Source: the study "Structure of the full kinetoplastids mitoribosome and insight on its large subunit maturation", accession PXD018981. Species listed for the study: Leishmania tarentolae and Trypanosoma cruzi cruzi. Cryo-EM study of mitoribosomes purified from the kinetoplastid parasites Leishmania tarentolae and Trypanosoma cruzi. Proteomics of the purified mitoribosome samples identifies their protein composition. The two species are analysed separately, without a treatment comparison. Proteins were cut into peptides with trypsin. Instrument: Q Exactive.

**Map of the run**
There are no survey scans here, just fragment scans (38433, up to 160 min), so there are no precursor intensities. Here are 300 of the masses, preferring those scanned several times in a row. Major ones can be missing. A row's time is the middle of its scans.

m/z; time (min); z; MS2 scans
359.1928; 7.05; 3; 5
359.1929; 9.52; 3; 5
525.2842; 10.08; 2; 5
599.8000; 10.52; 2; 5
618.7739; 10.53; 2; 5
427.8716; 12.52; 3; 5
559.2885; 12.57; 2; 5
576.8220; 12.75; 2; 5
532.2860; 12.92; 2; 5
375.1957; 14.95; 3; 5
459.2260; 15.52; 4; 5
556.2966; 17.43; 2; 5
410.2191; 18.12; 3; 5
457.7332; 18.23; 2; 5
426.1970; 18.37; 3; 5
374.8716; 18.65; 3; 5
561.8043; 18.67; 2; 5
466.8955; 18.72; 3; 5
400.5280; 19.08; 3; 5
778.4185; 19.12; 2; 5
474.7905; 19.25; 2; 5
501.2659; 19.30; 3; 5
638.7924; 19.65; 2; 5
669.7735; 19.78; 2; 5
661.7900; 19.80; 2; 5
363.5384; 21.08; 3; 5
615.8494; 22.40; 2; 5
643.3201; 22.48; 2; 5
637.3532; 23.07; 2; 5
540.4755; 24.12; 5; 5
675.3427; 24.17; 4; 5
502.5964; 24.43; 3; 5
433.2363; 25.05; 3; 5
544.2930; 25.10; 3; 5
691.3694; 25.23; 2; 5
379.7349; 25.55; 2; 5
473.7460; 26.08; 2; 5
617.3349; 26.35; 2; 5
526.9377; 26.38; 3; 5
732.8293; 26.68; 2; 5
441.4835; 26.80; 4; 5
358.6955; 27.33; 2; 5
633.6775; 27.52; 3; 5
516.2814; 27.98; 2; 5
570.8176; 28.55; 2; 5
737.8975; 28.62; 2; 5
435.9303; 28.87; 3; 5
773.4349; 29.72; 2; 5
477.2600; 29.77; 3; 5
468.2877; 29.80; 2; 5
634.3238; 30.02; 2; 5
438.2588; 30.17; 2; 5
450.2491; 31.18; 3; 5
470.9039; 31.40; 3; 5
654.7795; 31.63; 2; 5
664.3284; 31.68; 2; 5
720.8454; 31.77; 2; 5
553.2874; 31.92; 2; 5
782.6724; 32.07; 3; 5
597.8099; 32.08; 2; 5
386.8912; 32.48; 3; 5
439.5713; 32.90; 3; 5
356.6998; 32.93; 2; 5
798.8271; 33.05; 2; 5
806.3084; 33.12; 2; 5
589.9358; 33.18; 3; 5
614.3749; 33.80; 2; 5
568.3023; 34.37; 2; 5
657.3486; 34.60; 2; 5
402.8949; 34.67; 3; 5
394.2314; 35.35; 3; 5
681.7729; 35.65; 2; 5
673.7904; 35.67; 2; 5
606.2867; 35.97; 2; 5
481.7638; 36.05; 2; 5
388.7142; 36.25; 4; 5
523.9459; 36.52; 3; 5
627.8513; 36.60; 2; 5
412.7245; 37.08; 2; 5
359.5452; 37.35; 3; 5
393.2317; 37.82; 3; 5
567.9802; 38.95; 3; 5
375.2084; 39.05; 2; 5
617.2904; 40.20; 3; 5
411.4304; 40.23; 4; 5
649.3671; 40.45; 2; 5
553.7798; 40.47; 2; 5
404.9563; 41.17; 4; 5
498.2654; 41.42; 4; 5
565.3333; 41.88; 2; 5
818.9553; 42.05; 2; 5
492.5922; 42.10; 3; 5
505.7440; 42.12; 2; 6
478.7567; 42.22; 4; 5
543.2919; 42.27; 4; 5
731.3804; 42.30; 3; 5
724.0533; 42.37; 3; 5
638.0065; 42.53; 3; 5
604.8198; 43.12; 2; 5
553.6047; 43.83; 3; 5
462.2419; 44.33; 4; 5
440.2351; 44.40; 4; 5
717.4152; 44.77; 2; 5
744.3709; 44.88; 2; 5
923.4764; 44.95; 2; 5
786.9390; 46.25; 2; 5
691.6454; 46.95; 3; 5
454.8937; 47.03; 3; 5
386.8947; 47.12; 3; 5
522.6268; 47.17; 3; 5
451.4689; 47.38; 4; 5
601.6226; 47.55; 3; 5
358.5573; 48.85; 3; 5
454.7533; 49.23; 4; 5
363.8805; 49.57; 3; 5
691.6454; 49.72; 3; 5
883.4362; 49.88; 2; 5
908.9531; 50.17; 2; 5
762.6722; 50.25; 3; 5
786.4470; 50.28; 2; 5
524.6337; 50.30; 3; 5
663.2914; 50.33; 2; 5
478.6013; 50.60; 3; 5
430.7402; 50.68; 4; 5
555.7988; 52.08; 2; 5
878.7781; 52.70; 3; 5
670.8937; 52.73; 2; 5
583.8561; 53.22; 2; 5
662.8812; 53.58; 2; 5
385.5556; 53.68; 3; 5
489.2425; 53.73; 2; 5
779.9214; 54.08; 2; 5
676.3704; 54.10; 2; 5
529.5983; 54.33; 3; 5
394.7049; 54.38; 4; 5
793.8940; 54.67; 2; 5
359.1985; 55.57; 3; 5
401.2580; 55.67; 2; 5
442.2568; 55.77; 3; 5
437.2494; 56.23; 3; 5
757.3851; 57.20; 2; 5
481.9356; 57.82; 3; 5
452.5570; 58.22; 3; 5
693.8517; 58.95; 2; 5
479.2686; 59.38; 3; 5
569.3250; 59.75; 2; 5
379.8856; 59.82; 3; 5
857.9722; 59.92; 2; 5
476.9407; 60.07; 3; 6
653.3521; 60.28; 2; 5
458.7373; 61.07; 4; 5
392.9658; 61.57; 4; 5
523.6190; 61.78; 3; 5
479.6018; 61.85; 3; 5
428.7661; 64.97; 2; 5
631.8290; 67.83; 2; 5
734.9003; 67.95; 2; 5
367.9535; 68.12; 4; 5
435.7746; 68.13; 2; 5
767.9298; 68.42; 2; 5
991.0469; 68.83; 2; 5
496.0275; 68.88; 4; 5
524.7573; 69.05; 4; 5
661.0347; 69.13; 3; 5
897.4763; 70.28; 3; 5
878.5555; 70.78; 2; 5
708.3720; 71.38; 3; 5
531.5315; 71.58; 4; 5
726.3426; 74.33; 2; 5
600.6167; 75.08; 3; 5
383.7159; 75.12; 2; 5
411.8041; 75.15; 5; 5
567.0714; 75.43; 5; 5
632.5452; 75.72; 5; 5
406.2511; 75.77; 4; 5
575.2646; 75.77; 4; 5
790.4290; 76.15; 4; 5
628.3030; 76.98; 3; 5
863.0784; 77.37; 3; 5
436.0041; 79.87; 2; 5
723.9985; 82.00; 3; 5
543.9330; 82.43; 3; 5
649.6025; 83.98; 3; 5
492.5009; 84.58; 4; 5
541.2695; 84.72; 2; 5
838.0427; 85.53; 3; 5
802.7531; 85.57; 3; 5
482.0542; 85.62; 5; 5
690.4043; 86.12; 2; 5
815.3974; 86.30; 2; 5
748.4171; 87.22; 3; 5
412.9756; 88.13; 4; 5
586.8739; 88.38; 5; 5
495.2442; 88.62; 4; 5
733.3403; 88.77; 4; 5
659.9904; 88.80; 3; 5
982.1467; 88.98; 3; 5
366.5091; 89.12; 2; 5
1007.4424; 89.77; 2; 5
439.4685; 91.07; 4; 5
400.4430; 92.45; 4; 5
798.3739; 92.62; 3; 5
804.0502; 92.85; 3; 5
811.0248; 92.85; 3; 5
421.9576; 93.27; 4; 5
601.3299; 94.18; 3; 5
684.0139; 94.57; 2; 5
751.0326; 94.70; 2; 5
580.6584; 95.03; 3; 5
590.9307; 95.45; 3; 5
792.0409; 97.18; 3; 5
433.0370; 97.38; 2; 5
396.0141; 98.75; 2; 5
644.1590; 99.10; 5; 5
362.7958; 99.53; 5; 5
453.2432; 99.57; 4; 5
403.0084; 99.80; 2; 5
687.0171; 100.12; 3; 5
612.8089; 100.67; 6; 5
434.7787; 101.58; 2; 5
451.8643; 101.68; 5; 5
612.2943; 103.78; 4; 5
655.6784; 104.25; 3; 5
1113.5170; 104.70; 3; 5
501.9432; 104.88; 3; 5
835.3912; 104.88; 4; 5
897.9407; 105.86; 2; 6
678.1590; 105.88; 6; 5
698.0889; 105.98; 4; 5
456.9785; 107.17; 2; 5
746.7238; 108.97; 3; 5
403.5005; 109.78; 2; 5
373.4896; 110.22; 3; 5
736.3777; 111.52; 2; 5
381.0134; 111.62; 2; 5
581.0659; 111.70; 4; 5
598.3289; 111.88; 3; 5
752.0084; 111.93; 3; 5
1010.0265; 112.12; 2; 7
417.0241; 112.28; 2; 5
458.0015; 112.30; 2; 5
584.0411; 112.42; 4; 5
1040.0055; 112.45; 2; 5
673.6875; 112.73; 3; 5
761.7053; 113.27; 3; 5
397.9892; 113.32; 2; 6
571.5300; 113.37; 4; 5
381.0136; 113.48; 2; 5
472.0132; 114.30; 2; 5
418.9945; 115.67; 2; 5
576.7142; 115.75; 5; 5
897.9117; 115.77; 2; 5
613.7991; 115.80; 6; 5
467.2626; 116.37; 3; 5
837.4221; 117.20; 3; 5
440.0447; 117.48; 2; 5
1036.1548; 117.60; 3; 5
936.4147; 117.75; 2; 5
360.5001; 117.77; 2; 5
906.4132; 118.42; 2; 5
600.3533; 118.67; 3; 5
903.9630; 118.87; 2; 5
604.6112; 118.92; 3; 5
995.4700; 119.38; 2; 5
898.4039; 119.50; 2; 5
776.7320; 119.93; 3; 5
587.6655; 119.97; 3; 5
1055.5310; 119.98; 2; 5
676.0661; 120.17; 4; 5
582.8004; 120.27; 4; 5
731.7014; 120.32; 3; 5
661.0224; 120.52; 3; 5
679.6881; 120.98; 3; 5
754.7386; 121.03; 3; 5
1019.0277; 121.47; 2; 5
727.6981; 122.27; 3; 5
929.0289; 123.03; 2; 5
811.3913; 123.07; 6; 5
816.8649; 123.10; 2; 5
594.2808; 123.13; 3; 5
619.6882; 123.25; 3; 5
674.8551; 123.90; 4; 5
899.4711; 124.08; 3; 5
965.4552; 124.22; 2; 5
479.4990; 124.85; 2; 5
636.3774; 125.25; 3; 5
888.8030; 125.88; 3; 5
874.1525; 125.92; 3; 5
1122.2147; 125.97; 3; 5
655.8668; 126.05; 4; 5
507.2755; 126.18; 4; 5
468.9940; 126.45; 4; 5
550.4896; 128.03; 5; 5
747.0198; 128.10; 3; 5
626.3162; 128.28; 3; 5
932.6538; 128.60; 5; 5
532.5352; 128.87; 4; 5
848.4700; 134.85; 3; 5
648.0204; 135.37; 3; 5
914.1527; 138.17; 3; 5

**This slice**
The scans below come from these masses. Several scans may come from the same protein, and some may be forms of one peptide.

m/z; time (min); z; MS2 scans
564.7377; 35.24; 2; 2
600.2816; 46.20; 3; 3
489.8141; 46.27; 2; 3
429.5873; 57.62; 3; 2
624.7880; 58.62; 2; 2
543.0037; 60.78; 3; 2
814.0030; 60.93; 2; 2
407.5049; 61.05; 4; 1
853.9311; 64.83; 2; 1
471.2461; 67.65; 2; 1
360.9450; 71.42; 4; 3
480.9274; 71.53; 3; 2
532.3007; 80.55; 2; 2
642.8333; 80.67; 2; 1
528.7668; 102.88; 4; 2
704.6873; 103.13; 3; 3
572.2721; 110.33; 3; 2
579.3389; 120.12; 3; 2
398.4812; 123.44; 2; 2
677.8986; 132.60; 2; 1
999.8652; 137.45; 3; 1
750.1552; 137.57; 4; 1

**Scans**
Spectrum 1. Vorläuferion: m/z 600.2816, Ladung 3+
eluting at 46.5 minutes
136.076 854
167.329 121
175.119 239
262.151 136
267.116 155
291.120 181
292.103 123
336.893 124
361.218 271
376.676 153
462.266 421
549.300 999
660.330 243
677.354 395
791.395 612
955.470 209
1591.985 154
Interpretation: GNHNKYMYNQSTVSR
Estimated confidence: firm, 99%
Protein: Uncharacterized protein (C3747_22g71, A0A2V2X868, Trypanosoma cruzi)
Ions assigned:
136.076	imm(Y)
175.119	y1
262.151	y2
291.120	b3-H2O
292.103	b3-NH3
361.218	y3
462.266	y4
549.300	y5
660.330	y6-NH3
677.354	y6
791.395	y7

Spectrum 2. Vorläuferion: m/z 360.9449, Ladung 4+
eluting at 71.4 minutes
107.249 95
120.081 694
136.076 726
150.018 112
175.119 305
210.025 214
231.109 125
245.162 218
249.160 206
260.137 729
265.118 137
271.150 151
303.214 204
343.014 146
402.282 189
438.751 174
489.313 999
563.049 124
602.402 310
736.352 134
Interpretation: GGREFEYLSVKR
Estimated confidence: firm, 99%
Protein: Uncharacterized protein (C3747_22g71, A0A2V2X868, Trypanosoma cruzi)
Ions assigned:
120.081	imm(F)
136.076	imm(Y)
175.119	y1
245.162	y4 2+
271.150	b3
303.214	y2
402.282	y3
438.751	y7-H2O 2+
489.313	y4
602.402	y5

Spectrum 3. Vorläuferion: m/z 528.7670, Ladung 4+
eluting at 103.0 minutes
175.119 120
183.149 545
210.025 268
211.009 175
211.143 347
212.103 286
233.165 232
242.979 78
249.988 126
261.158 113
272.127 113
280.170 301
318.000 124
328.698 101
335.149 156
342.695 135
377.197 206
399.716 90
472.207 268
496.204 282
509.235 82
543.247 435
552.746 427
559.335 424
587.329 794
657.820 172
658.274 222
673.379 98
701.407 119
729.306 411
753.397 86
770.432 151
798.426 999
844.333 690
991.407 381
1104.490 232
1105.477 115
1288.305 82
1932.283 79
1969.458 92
Interpretation: GYRPIPNPILFDADAHC(cam)R
Estimated confidence: firm, 99%
Protein: Uncharacterized protein (C3747_2g755c, A0A2V2XLQ7, Trypanosoma cruzi)
Ions assigned:
175.119	y1
183.149	int. PI-CO
211.143	int. PI
212.103	int. PN
233.165	int. LF-CO
261.158	int. LF
272.127	y4 2+
335.149	y2
342.695	b6 2+
377.197	b3
399.716	b7 2+
472.207	y3
496.204	y8 2+
543.247	y4
552.746	y9 2+
559.335	a5
587.329	b5
657.820	y11 2+
658.274	y5
729.306	y6
770.432	a7
798.426	b7
844.333	y7
991.407	y8
1104.490	y9

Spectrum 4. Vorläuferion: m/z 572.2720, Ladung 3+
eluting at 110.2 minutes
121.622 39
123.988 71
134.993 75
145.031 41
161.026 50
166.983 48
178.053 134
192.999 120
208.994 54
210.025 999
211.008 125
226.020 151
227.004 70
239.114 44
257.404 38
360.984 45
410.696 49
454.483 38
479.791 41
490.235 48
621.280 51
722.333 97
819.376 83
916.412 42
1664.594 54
Interpretation: SWHTPLSSPTMWER
Estimated confidence: good, 90%
Protein: Uncharacterized protein (C3747_22g71, A0A2V2X868, Trypanosoma cruzi)
Ions assigned:
490.235	y3
621.280	y4
722.333	y5
819.376	y6

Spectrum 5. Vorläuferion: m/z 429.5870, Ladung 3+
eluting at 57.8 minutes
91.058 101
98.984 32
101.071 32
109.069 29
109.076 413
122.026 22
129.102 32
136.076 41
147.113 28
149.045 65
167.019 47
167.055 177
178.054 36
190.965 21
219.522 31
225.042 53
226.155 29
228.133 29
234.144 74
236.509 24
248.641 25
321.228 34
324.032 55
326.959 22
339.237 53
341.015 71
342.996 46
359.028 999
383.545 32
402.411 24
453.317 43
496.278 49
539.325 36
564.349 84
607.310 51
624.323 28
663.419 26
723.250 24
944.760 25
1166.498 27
Interpretation: KPLPQVQYVSK
Estimated confidence: firm, 99%
Protein: Uncharacterized protein (C3747_22g71, A0A2V2X868, Trypanosoma cruzi)
Ions assigned:
101.071	imm(Q)
129.102	y1-H2O
136.076	imm(Y)
147.113	y1
226.155	b2
234.144	y2
248.641	y4 2+
321.228	b3-H2O
339.237	b3
496.278	y4
564.349	b5
607.310	y5-NH3
663.419	b6

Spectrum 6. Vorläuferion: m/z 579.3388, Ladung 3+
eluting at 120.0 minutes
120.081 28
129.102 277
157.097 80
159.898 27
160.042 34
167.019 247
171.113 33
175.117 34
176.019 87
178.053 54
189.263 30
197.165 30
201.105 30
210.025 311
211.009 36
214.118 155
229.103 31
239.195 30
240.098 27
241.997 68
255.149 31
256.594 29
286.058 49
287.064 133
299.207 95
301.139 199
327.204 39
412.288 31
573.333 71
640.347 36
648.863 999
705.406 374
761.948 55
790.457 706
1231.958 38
Interpretation: GVGLLPMQLALSRQPR
Estimated confidence: good, 90%
Protein: Uncharacterized protein (C3747_22g71, A0A2V2X868, Trypanosoma cruzi)
Ions assigned:
129.102	a2
157.097	b2
171.113	int. GL
175.117	y1
214.118	b3
299.207	a4
327.204	b4
573.333	p-H2O 3+
640.347	y11-NH3 2+
648.863	y11 2+
705.406	y12 2+
761.948	y13 2+
790.457	y14 2+

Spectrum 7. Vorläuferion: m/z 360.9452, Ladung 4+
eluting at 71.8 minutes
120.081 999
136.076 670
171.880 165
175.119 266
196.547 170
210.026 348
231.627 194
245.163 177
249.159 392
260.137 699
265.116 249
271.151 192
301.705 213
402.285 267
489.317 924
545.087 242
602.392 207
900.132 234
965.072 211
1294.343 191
The same precursor as scan 2 and at about the same time. Shared peaks include scan 2's b3, y1, y3, y4, y4 2+ and y5.
Interpretation: GGREFEYLSVKR
Estimated confidence: good, 90%
Protein: Uncharacterized protein (C3747_22g71, A0A2V2X868, Trypanosoma cruzi)
Ions assigned:
120.081	imm(F)
136.076	imm(Y)
175.119	y1
245.163	y4 2+
271.151	b3
301.705	y5 2+
402.285	y3
489.317	y4
602.392	y5

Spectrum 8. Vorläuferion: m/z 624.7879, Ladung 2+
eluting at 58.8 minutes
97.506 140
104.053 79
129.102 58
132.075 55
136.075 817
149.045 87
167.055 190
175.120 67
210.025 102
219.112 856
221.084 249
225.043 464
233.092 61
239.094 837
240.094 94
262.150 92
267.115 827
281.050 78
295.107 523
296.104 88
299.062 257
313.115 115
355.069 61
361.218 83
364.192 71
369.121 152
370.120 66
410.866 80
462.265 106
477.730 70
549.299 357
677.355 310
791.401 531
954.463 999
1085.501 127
Against scan 1, the neutral mass is about 550.26 Da lighter. Recurring here: that scan's y1, y2, y3, y4, y5, y6 and y7.
Interpretation: YMYNQSTVSR
Estimated confidence: firm, 99%
Protein: Uncharacterized protein (C3747_22g71, A0A2V2X868, Trypanosoma cruzi)
Ions assigned:
104.053	imm(M)
136.075	imm(Y)
175.120	y1
262.150	y2
267.115	a2
295.107	b2
361.218	y3
462.265	y4
477.730	y8 2+
549.299	y5
677.355	y6
791.401	y7
954.463	y8
1085.501	y9

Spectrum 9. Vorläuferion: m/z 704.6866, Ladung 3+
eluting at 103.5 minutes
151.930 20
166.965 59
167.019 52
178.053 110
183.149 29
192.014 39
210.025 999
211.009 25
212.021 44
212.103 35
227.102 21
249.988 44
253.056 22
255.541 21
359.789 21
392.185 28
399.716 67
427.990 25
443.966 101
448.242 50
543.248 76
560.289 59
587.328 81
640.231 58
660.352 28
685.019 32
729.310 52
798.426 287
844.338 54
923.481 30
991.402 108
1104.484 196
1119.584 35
The same neutral mass as scan 3, in a different charge state and at about the same time. The peaks in common include that scan's b5, b7, b7 2+, y4, y6, y7, y8 and y9.
Interpretation: GYRPIPNPILFDADAHC(cam)R
Estimated confidence: good, 90%
Protein: Uncharacterized protein (C3747_2g755c, A0A2V2XLQ7, Trypanosoma cruzi)
Ions assigned:
399.716	b7 2+
448.242	b8 2+
543.248	y4
587.328	b5
729.310	y6
798.426	b7
844.338	y7
991.402	y8
1104.484	y9

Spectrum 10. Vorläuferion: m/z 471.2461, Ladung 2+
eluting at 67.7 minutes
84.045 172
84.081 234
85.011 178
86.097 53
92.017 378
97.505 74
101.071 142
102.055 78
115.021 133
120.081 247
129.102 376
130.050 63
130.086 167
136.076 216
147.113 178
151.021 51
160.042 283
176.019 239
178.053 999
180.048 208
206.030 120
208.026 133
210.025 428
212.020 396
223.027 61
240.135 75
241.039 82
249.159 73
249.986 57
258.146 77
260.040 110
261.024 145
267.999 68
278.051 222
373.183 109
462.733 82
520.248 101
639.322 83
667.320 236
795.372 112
Interpretation: (ac)-SSRFFQK
Estimated confidence: fair, 80%
Protein: Uncharacterized protein (C3747_2g755c, A0A2V2XLQ7, Trypanosoma cruzi), if the peptide is right
Ions assigned:
84.045	imm(Q-NH3)
84.081	imm(K-NH3)
101.071	imm(Q)
102.055	a1
120.081	imm(F)
129.102	y1-H2O
130.050	b1
130.086	y1-NH3
147.113	y1
258.146	y2-NH3
373.183	b3
462.733	p-NH3 2+
520.248	b4
639.322	a5
667.320	b5
795.372	b6

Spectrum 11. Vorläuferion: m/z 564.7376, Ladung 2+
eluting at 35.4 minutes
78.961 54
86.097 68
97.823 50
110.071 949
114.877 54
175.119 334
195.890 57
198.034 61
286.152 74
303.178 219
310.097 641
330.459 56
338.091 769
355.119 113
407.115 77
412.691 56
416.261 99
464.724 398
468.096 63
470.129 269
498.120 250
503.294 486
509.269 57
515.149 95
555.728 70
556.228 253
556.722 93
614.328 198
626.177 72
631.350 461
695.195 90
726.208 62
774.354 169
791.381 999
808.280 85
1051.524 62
Interpretation: C(pyrocam)GHC(cam)QSIQR
Estimated confidence: fair, 75%
Protein: Uncharacterized protein (C3747_2g755c, A0A2V2XLQ7, Trypanosoma cruzi), if the peptide is right
Ions assigned:
86.097	imm(L/I)
110.071	imm(H)
175.119	y1
286.152	y2-NH3
303.178	y2
310.097	a3
338.091	b3
355.119	int. GHC(cam)
416.261	y3
464.724	y7 2+
470.129	a4
498.120	b4
503.294	y4
555.728	p-H2O 2+
556.228	p-NH3 2+
614.328	y5-NH3
626.177	b5
631.350	y5
695.195	b6-H2O
774.354	y6-NH3
791.381	y6
808.280	b7-H2O

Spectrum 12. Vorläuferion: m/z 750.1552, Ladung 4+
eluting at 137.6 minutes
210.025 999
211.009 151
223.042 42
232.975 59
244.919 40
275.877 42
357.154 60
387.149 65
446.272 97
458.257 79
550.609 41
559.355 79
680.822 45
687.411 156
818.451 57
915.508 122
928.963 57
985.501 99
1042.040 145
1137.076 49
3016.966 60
Interpretation: (ac)-STSSPAAHYTIDTLRGVGLLPMQLALSR
Estimated confidence: good, 90%
Protein: Uncharacterized protein (C3747_22g71, A0A2V2X868, Trypanosoma cruzi)
Ions assigned:
387.149	b4-H2O
446.272	y4
458.257	y8 2+
559.355	y5
687.411	y6
818.451	y7
915.508	y8
928.963	b18 2+
985.501	b19 2+
1042.040	b20 2+

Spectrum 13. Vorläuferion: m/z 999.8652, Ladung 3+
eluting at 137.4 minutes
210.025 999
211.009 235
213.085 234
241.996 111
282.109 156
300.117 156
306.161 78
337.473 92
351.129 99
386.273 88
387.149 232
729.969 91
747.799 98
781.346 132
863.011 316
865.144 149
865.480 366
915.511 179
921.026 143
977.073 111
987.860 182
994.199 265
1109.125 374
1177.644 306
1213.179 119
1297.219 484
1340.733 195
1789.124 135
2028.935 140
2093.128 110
Interpretation: (ac)-STSSPAAHYTIDTLRGVGLLPMQLALSR
Estimated confidence: good, 90%
Protein: Uncharacterized protein (C3747_22g71, A0A2V2X868, Trypanosoma cruzi)
Ions assigned:
213.085	b2-H2O
300.117	b3-H2O
387.149	b4-H2O
781.346	b8
863.011	y16 2+
915.511	y8
977.073	y18 2+
994.199	p-NH3 3+
1109.125	y20 2+
1177.644	y21 2+
1213.179	y22 2+
1297.219	y24 2+
1340.733	y25 2+

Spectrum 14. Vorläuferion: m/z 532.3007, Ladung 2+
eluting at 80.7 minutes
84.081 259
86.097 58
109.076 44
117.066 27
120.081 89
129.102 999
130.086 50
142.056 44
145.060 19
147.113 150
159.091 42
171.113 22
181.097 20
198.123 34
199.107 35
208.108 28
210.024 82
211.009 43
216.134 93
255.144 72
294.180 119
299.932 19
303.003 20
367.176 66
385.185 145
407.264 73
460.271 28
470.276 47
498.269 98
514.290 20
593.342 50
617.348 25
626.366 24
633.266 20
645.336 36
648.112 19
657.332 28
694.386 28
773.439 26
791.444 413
Interpretation: GSKPTWLFK
Estimated confidence: firm, 99%
Protein: Uncharacterized protein (C3747_22g71, A0A2V2X868, Trypanosoma cruzi)
Ions assigned:
84.081	imm(K-NH3)
86.097	imm(L/I)
117.066	a2
120.081	imm(F)
129.102	y1-H2O
130.086	y1-NH3
145.060	b2
147.113	y1
159.091	imm(W)
255.144	b3-H2O
294.180	y2
367.176	int. PTW-H2O
385.185	int. PTW
407.264	y3
460.271	y7 2+
498.269	int. PTWL
593.342	y4
645.336	int. PTWLF
657.332	b6
694.386	y5
773.439	y6-H2O
791.444	y6

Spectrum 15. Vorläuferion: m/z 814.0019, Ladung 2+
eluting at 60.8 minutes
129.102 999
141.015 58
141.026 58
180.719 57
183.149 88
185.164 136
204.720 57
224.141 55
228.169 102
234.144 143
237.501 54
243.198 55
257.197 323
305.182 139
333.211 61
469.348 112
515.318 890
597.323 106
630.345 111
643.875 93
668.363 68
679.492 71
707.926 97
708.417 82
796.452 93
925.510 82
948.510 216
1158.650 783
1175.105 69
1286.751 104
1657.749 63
Interpretation: LVKKPLPQVQYVSK
Estimated confidence: good, 90%
Protein: Uncharacterized protein (C3747_22g71, A0A2V2X868, Trypanosoma cruzi)
Ions assigned:
129.102	y1-H2O
185.164	a2
234.144	y2
333.211	y3
469.348	b4
643.875	y11 2+
679.492	b6
707.926	y12 2+
948.510	y8
1158.650	y10
1286.751	y11

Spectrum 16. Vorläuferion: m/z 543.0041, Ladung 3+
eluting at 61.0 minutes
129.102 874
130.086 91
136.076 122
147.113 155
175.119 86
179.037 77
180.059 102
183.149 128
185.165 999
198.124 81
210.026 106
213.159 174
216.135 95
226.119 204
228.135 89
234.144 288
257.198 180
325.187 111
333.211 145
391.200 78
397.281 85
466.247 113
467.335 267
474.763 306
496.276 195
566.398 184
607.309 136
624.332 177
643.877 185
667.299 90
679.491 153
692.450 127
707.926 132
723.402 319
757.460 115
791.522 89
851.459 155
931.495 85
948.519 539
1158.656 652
Same neutral mass as scan 15, at another charge and at about the same time. Shared peaks include scan 15's b6, y2, y3, y8, y10, y11 2+ and y12 2+.
Interpretation: LVKKPLPQVQYVSK
Estimated confidence: firm, 99%
Protein: Uncharacterized protein (C3747_22g71, A0A2V2X868, Trypanosoma cruzi)
Ions assigned:
129.102	y1-H2O
130.086	y1-NH3
136.076	imm(Y)
147.113	y1
185.165	a2
198.124	int. PQ-CO
213.159	b2
216.135	y2-H2O
226.119	int. PQ
228.135	int. QV
234.144	y2
257.198	int. KK
325.187	int. PQV
333.211	y3
391.200	int. VQY
466.247	y8-NH3 2+
467.335	int. KKPL
474.763	y8 2+
496.276	y4
566.398	b5
607.309	y5-NH3
624.332	y5
643.877	y11 2+
679.491	b6
707.926	y12 2+
723.402	y6
757.460	y13 2+
851.459	y7
931.495	y8-NH3
948.519	y8
1158.656	y10

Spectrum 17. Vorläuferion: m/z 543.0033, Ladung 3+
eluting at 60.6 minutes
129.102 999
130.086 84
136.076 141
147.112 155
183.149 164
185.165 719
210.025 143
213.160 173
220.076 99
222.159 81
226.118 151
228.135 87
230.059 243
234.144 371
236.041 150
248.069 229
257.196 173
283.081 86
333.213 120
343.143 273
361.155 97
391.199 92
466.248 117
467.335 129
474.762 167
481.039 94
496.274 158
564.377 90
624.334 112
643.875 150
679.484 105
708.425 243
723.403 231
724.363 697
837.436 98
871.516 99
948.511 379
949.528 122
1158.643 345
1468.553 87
Same neutral mass as scan 15, in a different charge state and at about the same time. Shared peaks include scan 15's b6, y2, y3, y8, y10 and y11 2+.
Interpretation: LVKKPLPQVQYVSK
Estimated confidence: firm, 99%
Protein: Uncharacterized protein (C3747_22g71, A0A2V2X868, Trypanosoma cruzi)
Ions assigned:
129.102	y1-H2O
130.086	y1-NH3
136.076	imm(Y)
147.112	y1
185.165	a2
213.160	b2
226.118	int. PQ
228.135	int. QV
234.144	y2
257.196	int. KK
333.213	y3
391.199	int. VQY
466.248	y8-NH3 2+
467.335	int. KKPL
474.762	y8 2+
496.274	y4
624.334	y5
643.875	y11 2+
679.484	b6
723.403	y6
948.511	y8
1158.643	y10

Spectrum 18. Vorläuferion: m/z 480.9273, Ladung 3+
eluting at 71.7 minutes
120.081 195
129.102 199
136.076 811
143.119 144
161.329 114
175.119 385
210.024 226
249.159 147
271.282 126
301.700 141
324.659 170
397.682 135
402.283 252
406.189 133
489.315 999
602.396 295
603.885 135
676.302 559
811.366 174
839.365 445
Same neutral mass as scan 7, at another charge and at about the same time. The peaks in common include that scan's y1, y3, y4, y5 and y5 2+.
Interpretation: GGREFEYLSVKR
Estimated confidence: good, 90%
Protein: Uncharacterized protein (C3747_22g71, A0A2V2X868, Trypanosoma cruzi)
Ions assigned:
120.081	imm(F)
136.076	imm(Y)
175.119	y1
301.700	y5 2+
402.283	y3
489.315	y4
602.396	y5
676.302	b6
811.366	a7
839.365	b7

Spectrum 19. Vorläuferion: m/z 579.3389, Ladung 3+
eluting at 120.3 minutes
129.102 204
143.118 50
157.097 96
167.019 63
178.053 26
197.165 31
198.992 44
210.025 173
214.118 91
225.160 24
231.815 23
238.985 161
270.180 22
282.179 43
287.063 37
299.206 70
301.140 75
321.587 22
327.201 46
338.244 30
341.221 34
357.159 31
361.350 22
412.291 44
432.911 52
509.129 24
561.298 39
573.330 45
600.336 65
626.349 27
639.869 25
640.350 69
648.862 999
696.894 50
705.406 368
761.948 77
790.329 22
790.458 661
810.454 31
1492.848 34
The same precursor as scan 6 and at about the same time. Recurring here: that scan's b2, b3, b4, y11 2+, y12 2+, y13 2+ and y14 2+.
Interpretation: GVGLLPMQLALSRQPR
Estimated confidence: good, 90%
Protein: Uncharacterized protein (C3747_22g71, A0A2V2X868, Trypanosoma cruzi)
Ions assigned:
129.102	a2
157.097	b2
214.118	b3
270.180	int. VGL
299.206	a4
327.201	b4
357.159	int. PMQ
573.330	p-H2O 3+
600.336	y10 2+
640.350	y11-NH3 2+
648.862	y11 2+
696.894	y12-NH3 2+
705.406	y12 2+
761.948	y13 2+
790.458	y14 2+
810.454	y7-NH3

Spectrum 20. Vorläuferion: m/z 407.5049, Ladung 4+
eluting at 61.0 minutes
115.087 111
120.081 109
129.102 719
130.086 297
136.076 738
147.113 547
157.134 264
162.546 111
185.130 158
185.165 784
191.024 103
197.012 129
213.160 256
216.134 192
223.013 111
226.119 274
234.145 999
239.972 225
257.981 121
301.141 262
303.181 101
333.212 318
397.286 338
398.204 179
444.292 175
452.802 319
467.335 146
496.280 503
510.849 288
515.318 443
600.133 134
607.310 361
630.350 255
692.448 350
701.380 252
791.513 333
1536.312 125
The same neutral mass as scan 16, at another charge and at about the same time. The peaks in common include scan 16's b2, y1, y2, y3 and y4.
Interpretation: LVKKPLPQVQYVSK
Estimated confidence: good, 90%
Protein: Uncharacterized protein (C3747_22g71, A0A2V2X868, Trypanosoma cruzi)
Ions assigned:
129.102	y1-H2O
130.086	y1-NH3
136.076	imm(Y)
147.113	y1
185.165	a2
213.160	b2
216.134	y2-H2O
226.119	int. PQ
234.145	y2
333.212	y3
444.292	b8-NH3 2+
452.802	b8 2+
467.335	int. KKPL
496.280	y4
607.310	y5-NH3

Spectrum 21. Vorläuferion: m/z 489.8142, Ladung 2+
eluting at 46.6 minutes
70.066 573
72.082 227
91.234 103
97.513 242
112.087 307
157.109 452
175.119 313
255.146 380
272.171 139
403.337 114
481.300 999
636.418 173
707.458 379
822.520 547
Interpretation: RPLAVVAPR
Estimated confidence: firm, 99%
Protein: Uncharacterized protein (C3747_22g71, A0A2V2X868, Trypanosoma cruzi)
Ions assigned:
70.066	imm(P)
72.082	imm(V)
112.087	imm(R-NH3)
157.109	y1-H2O
175.119	y1
255.146	y2-NH3
272.171	y2
481.300	p-NH3 2+
636.418	b6
707.458	b7
822.520	y8

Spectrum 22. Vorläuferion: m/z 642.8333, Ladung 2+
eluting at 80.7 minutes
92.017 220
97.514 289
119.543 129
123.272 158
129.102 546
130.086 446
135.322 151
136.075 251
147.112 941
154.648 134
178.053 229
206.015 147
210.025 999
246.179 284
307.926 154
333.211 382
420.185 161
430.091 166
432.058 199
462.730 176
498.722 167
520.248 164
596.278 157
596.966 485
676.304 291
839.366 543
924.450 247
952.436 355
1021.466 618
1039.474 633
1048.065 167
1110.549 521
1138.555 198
Against scan 2, the neutral mass is about 156.10 Da lighter. Moved by the same mass: that scan's y2 to 147.112 (y1 here), y3 to 246.179 (y2 here), y4 to 333.211 (y3 here).
Interpretation: GGREFEYLSVK
Estimated confidence: firm, 99%
Protein: Uncharacterized protein (C3747_22g71, A0A2V2X868, Trypanosoma cruzi)
Ions assigned:
129.102	y1-H2O
130.086	y1-NH3
136.075	imm(Y)
147.112	y1
246.179	y2
333.211	y3
420.185	b7 2+
520.248	b9 2+
676.304	b6
839.366	b7
924.450	a8
952.436	b8
1021.466	b9-H2O
1039.474	b9
1110.549	a10
1138.555	b10

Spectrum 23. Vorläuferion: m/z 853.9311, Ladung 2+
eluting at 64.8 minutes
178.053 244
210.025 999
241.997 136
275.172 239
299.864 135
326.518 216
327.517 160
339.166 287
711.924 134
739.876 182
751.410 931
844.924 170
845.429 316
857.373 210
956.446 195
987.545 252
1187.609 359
Interpretation: EVQYAEHVPEHLGAK
Estimated confidence: good, 90%
Protein: Uncharacterized protein (C3747_22g71, A0A2V2X868, Trypanosoma cruzi)
Ions assigned:
275.172	y3
339.166	b3-H2O
739.876	y13 2+
751.410	y7
844.924	p-H2O 2+
845.429	p-NH3 2+
857.373	b7
956.446	b8
987.545	y9
1187.609	y11

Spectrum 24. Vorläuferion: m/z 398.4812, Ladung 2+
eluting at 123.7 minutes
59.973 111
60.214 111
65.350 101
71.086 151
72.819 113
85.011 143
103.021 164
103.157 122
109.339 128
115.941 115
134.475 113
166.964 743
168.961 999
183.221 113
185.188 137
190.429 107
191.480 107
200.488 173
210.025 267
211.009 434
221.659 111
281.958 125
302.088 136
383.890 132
Interpretation: no reliable match

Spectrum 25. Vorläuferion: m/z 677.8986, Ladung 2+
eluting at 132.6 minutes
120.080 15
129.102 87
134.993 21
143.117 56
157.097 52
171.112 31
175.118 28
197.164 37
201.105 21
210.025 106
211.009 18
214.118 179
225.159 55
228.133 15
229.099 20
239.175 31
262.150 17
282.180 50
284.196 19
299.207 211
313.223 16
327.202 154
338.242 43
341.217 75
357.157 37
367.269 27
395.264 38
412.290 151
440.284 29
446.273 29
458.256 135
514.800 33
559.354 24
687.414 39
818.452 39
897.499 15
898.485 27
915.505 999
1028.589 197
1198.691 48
Relative to scan 6, the neutral mass is about 381.21 Da lighter. The peaks in common include that scan's b2, b3, b4 and y1. Shifted by that mass, divided by the ion's charge: that scan's y11 2+ to 458.256 (y8 2+ here), y12 2+ to 514.800 (y9 2+ here).
Interpretation: GVGLLPMQLALSR
Estimated confidence: firm, 99%
Protein: Uncharacterized protein (C3747_22g71, A0A2V2X868, Trypanosoma cruzi)
Ions assigned:
129.102	a2
143.117	int. GL-CO
157.097	b2
171.112	int. GL
175.118	y1
201.105	int. PM-CO
214.118	b3
229.099	int. PM
262.150	y2
284.196	int. GLL
299.207	a4
327.202	b4
357.157	int. PMQ
412.290	a5
440.284	b5
446.273	y4
458.256	y8 2+
514.800	y9 2+
559.354	y5
687.414	y6
818.452	y7
897.499	y8-H2O
898.485	y8-NH3
915.505	y8
1028.589	y9
1198.691	y11

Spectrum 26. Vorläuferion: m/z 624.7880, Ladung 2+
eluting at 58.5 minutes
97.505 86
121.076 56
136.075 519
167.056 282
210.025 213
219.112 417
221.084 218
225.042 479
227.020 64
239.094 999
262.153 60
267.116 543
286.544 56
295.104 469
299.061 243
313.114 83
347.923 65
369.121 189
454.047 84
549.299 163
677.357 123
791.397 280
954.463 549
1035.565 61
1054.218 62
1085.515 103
Same precursor as scan 8 and at about the same time. Recurring here: scan 8's y2, y5, y6, y7, y8 and y9.
Interpretation: YMYNQSTVSR
Estimated confidence: firm, 99%
Protein: Uncharacterized protein (C3747_22g71, A0A2V2X868, Trypanosoma cruzi)
Ions assigned:
136.075	imm(Y)
262.153	y2
267.116	a2
549.299	y5
677.357	y6
791.397	y7
954.463	y8
1085.515	y9

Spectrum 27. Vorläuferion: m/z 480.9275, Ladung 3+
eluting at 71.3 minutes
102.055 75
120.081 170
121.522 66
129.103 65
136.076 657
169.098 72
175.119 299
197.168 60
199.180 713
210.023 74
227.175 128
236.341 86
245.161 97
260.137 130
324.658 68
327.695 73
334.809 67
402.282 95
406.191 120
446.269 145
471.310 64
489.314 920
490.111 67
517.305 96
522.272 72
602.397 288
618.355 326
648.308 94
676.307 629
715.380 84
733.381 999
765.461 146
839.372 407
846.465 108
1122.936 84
Same precursor as scan 18 and at about the same time. The peaks in common include that scan's b6, b7, y1, y3, y4 and y5.
Interpretation: GGREFEYLSVKR
Estimated confidence: good, 90%
Protein: Uncharacterized protein (C3747_22g71, A0A2V2X868, Trypanosoma cruzi)
Ions assigned:
102.055	imm(E)
120.081	imm(F)
136.076	imm(Y)
175.119	y1
245.161	y4 2+
402.282	y3
489.314	y4
602.397	y5
648.308	a6
676.307	b6
765.461	y6
839.372	b7
Likely interfering peptide: LIDTAGLTR (2+, m/z 480.28): b2 227.175, y4 446.269, y5 517.305, y6 618.355, y7 733.381, y8 846.465

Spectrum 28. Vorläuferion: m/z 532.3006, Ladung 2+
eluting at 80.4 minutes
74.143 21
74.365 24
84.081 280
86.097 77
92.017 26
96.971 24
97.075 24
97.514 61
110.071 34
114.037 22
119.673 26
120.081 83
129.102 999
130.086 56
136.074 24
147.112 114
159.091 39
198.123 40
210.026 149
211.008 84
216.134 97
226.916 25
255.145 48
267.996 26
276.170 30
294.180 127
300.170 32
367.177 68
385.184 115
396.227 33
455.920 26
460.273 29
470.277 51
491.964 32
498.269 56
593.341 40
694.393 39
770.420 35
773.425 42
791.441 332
The same precursor as scan 14 and at about the same time. Recurring here: that scan's y1, y2, y4, y5, y6 and y7 2+.
Interpretation: GSKPTWLFK
Estimated confidence: firm, 99%
Protein: Uncharacterized protein (C3747_22g71, A0A2V2X868, Trypanosoma cruzi)
Ions assigned:
84.081	imm(K-NH3)
86.097	imm(L/I)
120.081	imm(F)
129.102	y1-H2O
130.086	y1-NH3
147.112	y1
159.091	imm(W)
255.145	b3-H2O
276.170	y2-H2O
294.180	y2
367.177	int. PTW-H2O
385.184	int. PTW
396.227	y6 2+
460.273	y7 2+
498.269	int. PTWL
593.341	y4
694.393	y5
770.420	b7
773.425	y6-H2O
791.441	y6

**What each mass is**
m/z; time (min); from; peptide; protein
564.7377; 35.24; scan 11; C(pyrocam)GHC(cam)QSIQR (uncertain); Uncharacterized protein (A0A2V2XLQ7), if the peptide is right
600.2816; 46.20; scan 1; GNHNKYMYNQSTVSR; Uncharacterized protein (A0A2V2X868)
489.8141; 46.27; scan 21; RPLAVVAPR; Uncharacterized protein (A0A2V2X868)
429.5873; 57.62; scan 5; KPLPQVQYVSK; Uncharacterized protein (A0A2V2X868)
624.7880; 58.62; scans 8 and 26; YMYNQSTVSR; Uncharacterized protein (A0A2V2X868)
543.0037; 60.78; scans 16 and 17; LVKKPLPQVQYVSK; Uncharacterized protein (A0A2V2X868)
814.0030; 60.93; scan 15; LVKKPLPQVQYVSK; Uncharacterized protein (A0A2V2X868)
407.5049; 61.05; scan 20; LVKKPLPQVQYVSK; Uncharacterized protein (A0A2V2X868)
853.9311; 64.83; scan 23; EVQYAEHVPEHLGAK; Uncharacterized protein (A0A2V2X868)
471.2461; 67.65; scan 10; (ac)-SSRFFQK (uncertain); Uncharacterized protein (A0A2V2XLQ7), if the peptide is right
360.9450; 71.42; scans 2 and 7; GGREFEYLSVKR; Uncharacterized protein (A0A2V2X868)
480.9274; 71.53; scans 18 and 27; GGREFEYLSVKR; Uncharacterized protein (A0A2V2X868)
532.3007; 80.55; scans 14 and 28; GSKPTWLFK; Uncharacterized protein (A0A2V2X868)
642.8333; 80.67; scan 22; GGREFEYLSVK; Uncharacterized protein (A0A2V2X868)
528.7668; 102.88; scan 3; GYRPIPNPILFDADAHC(cam)R; Uncharacterized protein (A0A2V2XLQ7)
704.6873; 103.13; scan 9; GYRPIPNPILFDADAHC(cam)R; Uncharacterized protein (A0A2V2XLQ7)
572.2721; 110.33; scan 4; SWHTPLSSPTMWER; Uncharacterized protein (A0A2V2X868)
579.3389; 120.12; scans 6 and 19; GVGLLPMQLALSRQPR; Uncharacterized protein (A0A2V2X868)
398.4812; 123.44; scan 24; unknown; -
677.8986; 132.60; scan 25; GVGLLPMQLALSR; Uncharacterized protein (A0A2V2X868)
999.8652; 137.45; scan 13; (ac)-STSSPAAHYTIDTLRGVGLLPMQLALSR; Uncharacterized protein (A0A2V2X868)
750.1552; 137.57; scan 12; (ac)-STSSPAAHYTIDTLRGVGLLPMQLALSR; Uncharacterized protein (A0A2V2X868)

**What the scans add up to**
- Scans 1, 2, 4, 5, 6, 7, 8, 12, 13, 14, 15, 16, 17, 18, 19, 20, 21, 22, 23, 25, 26, 27 and 28: 13 peptides of Uncharacterized protein (C3747_22g71, A0A2V2X868, Trypanosoma cruzi). These scans cover residues 2-32, 55-69, 95-106 and 109-169 of its 311 residues.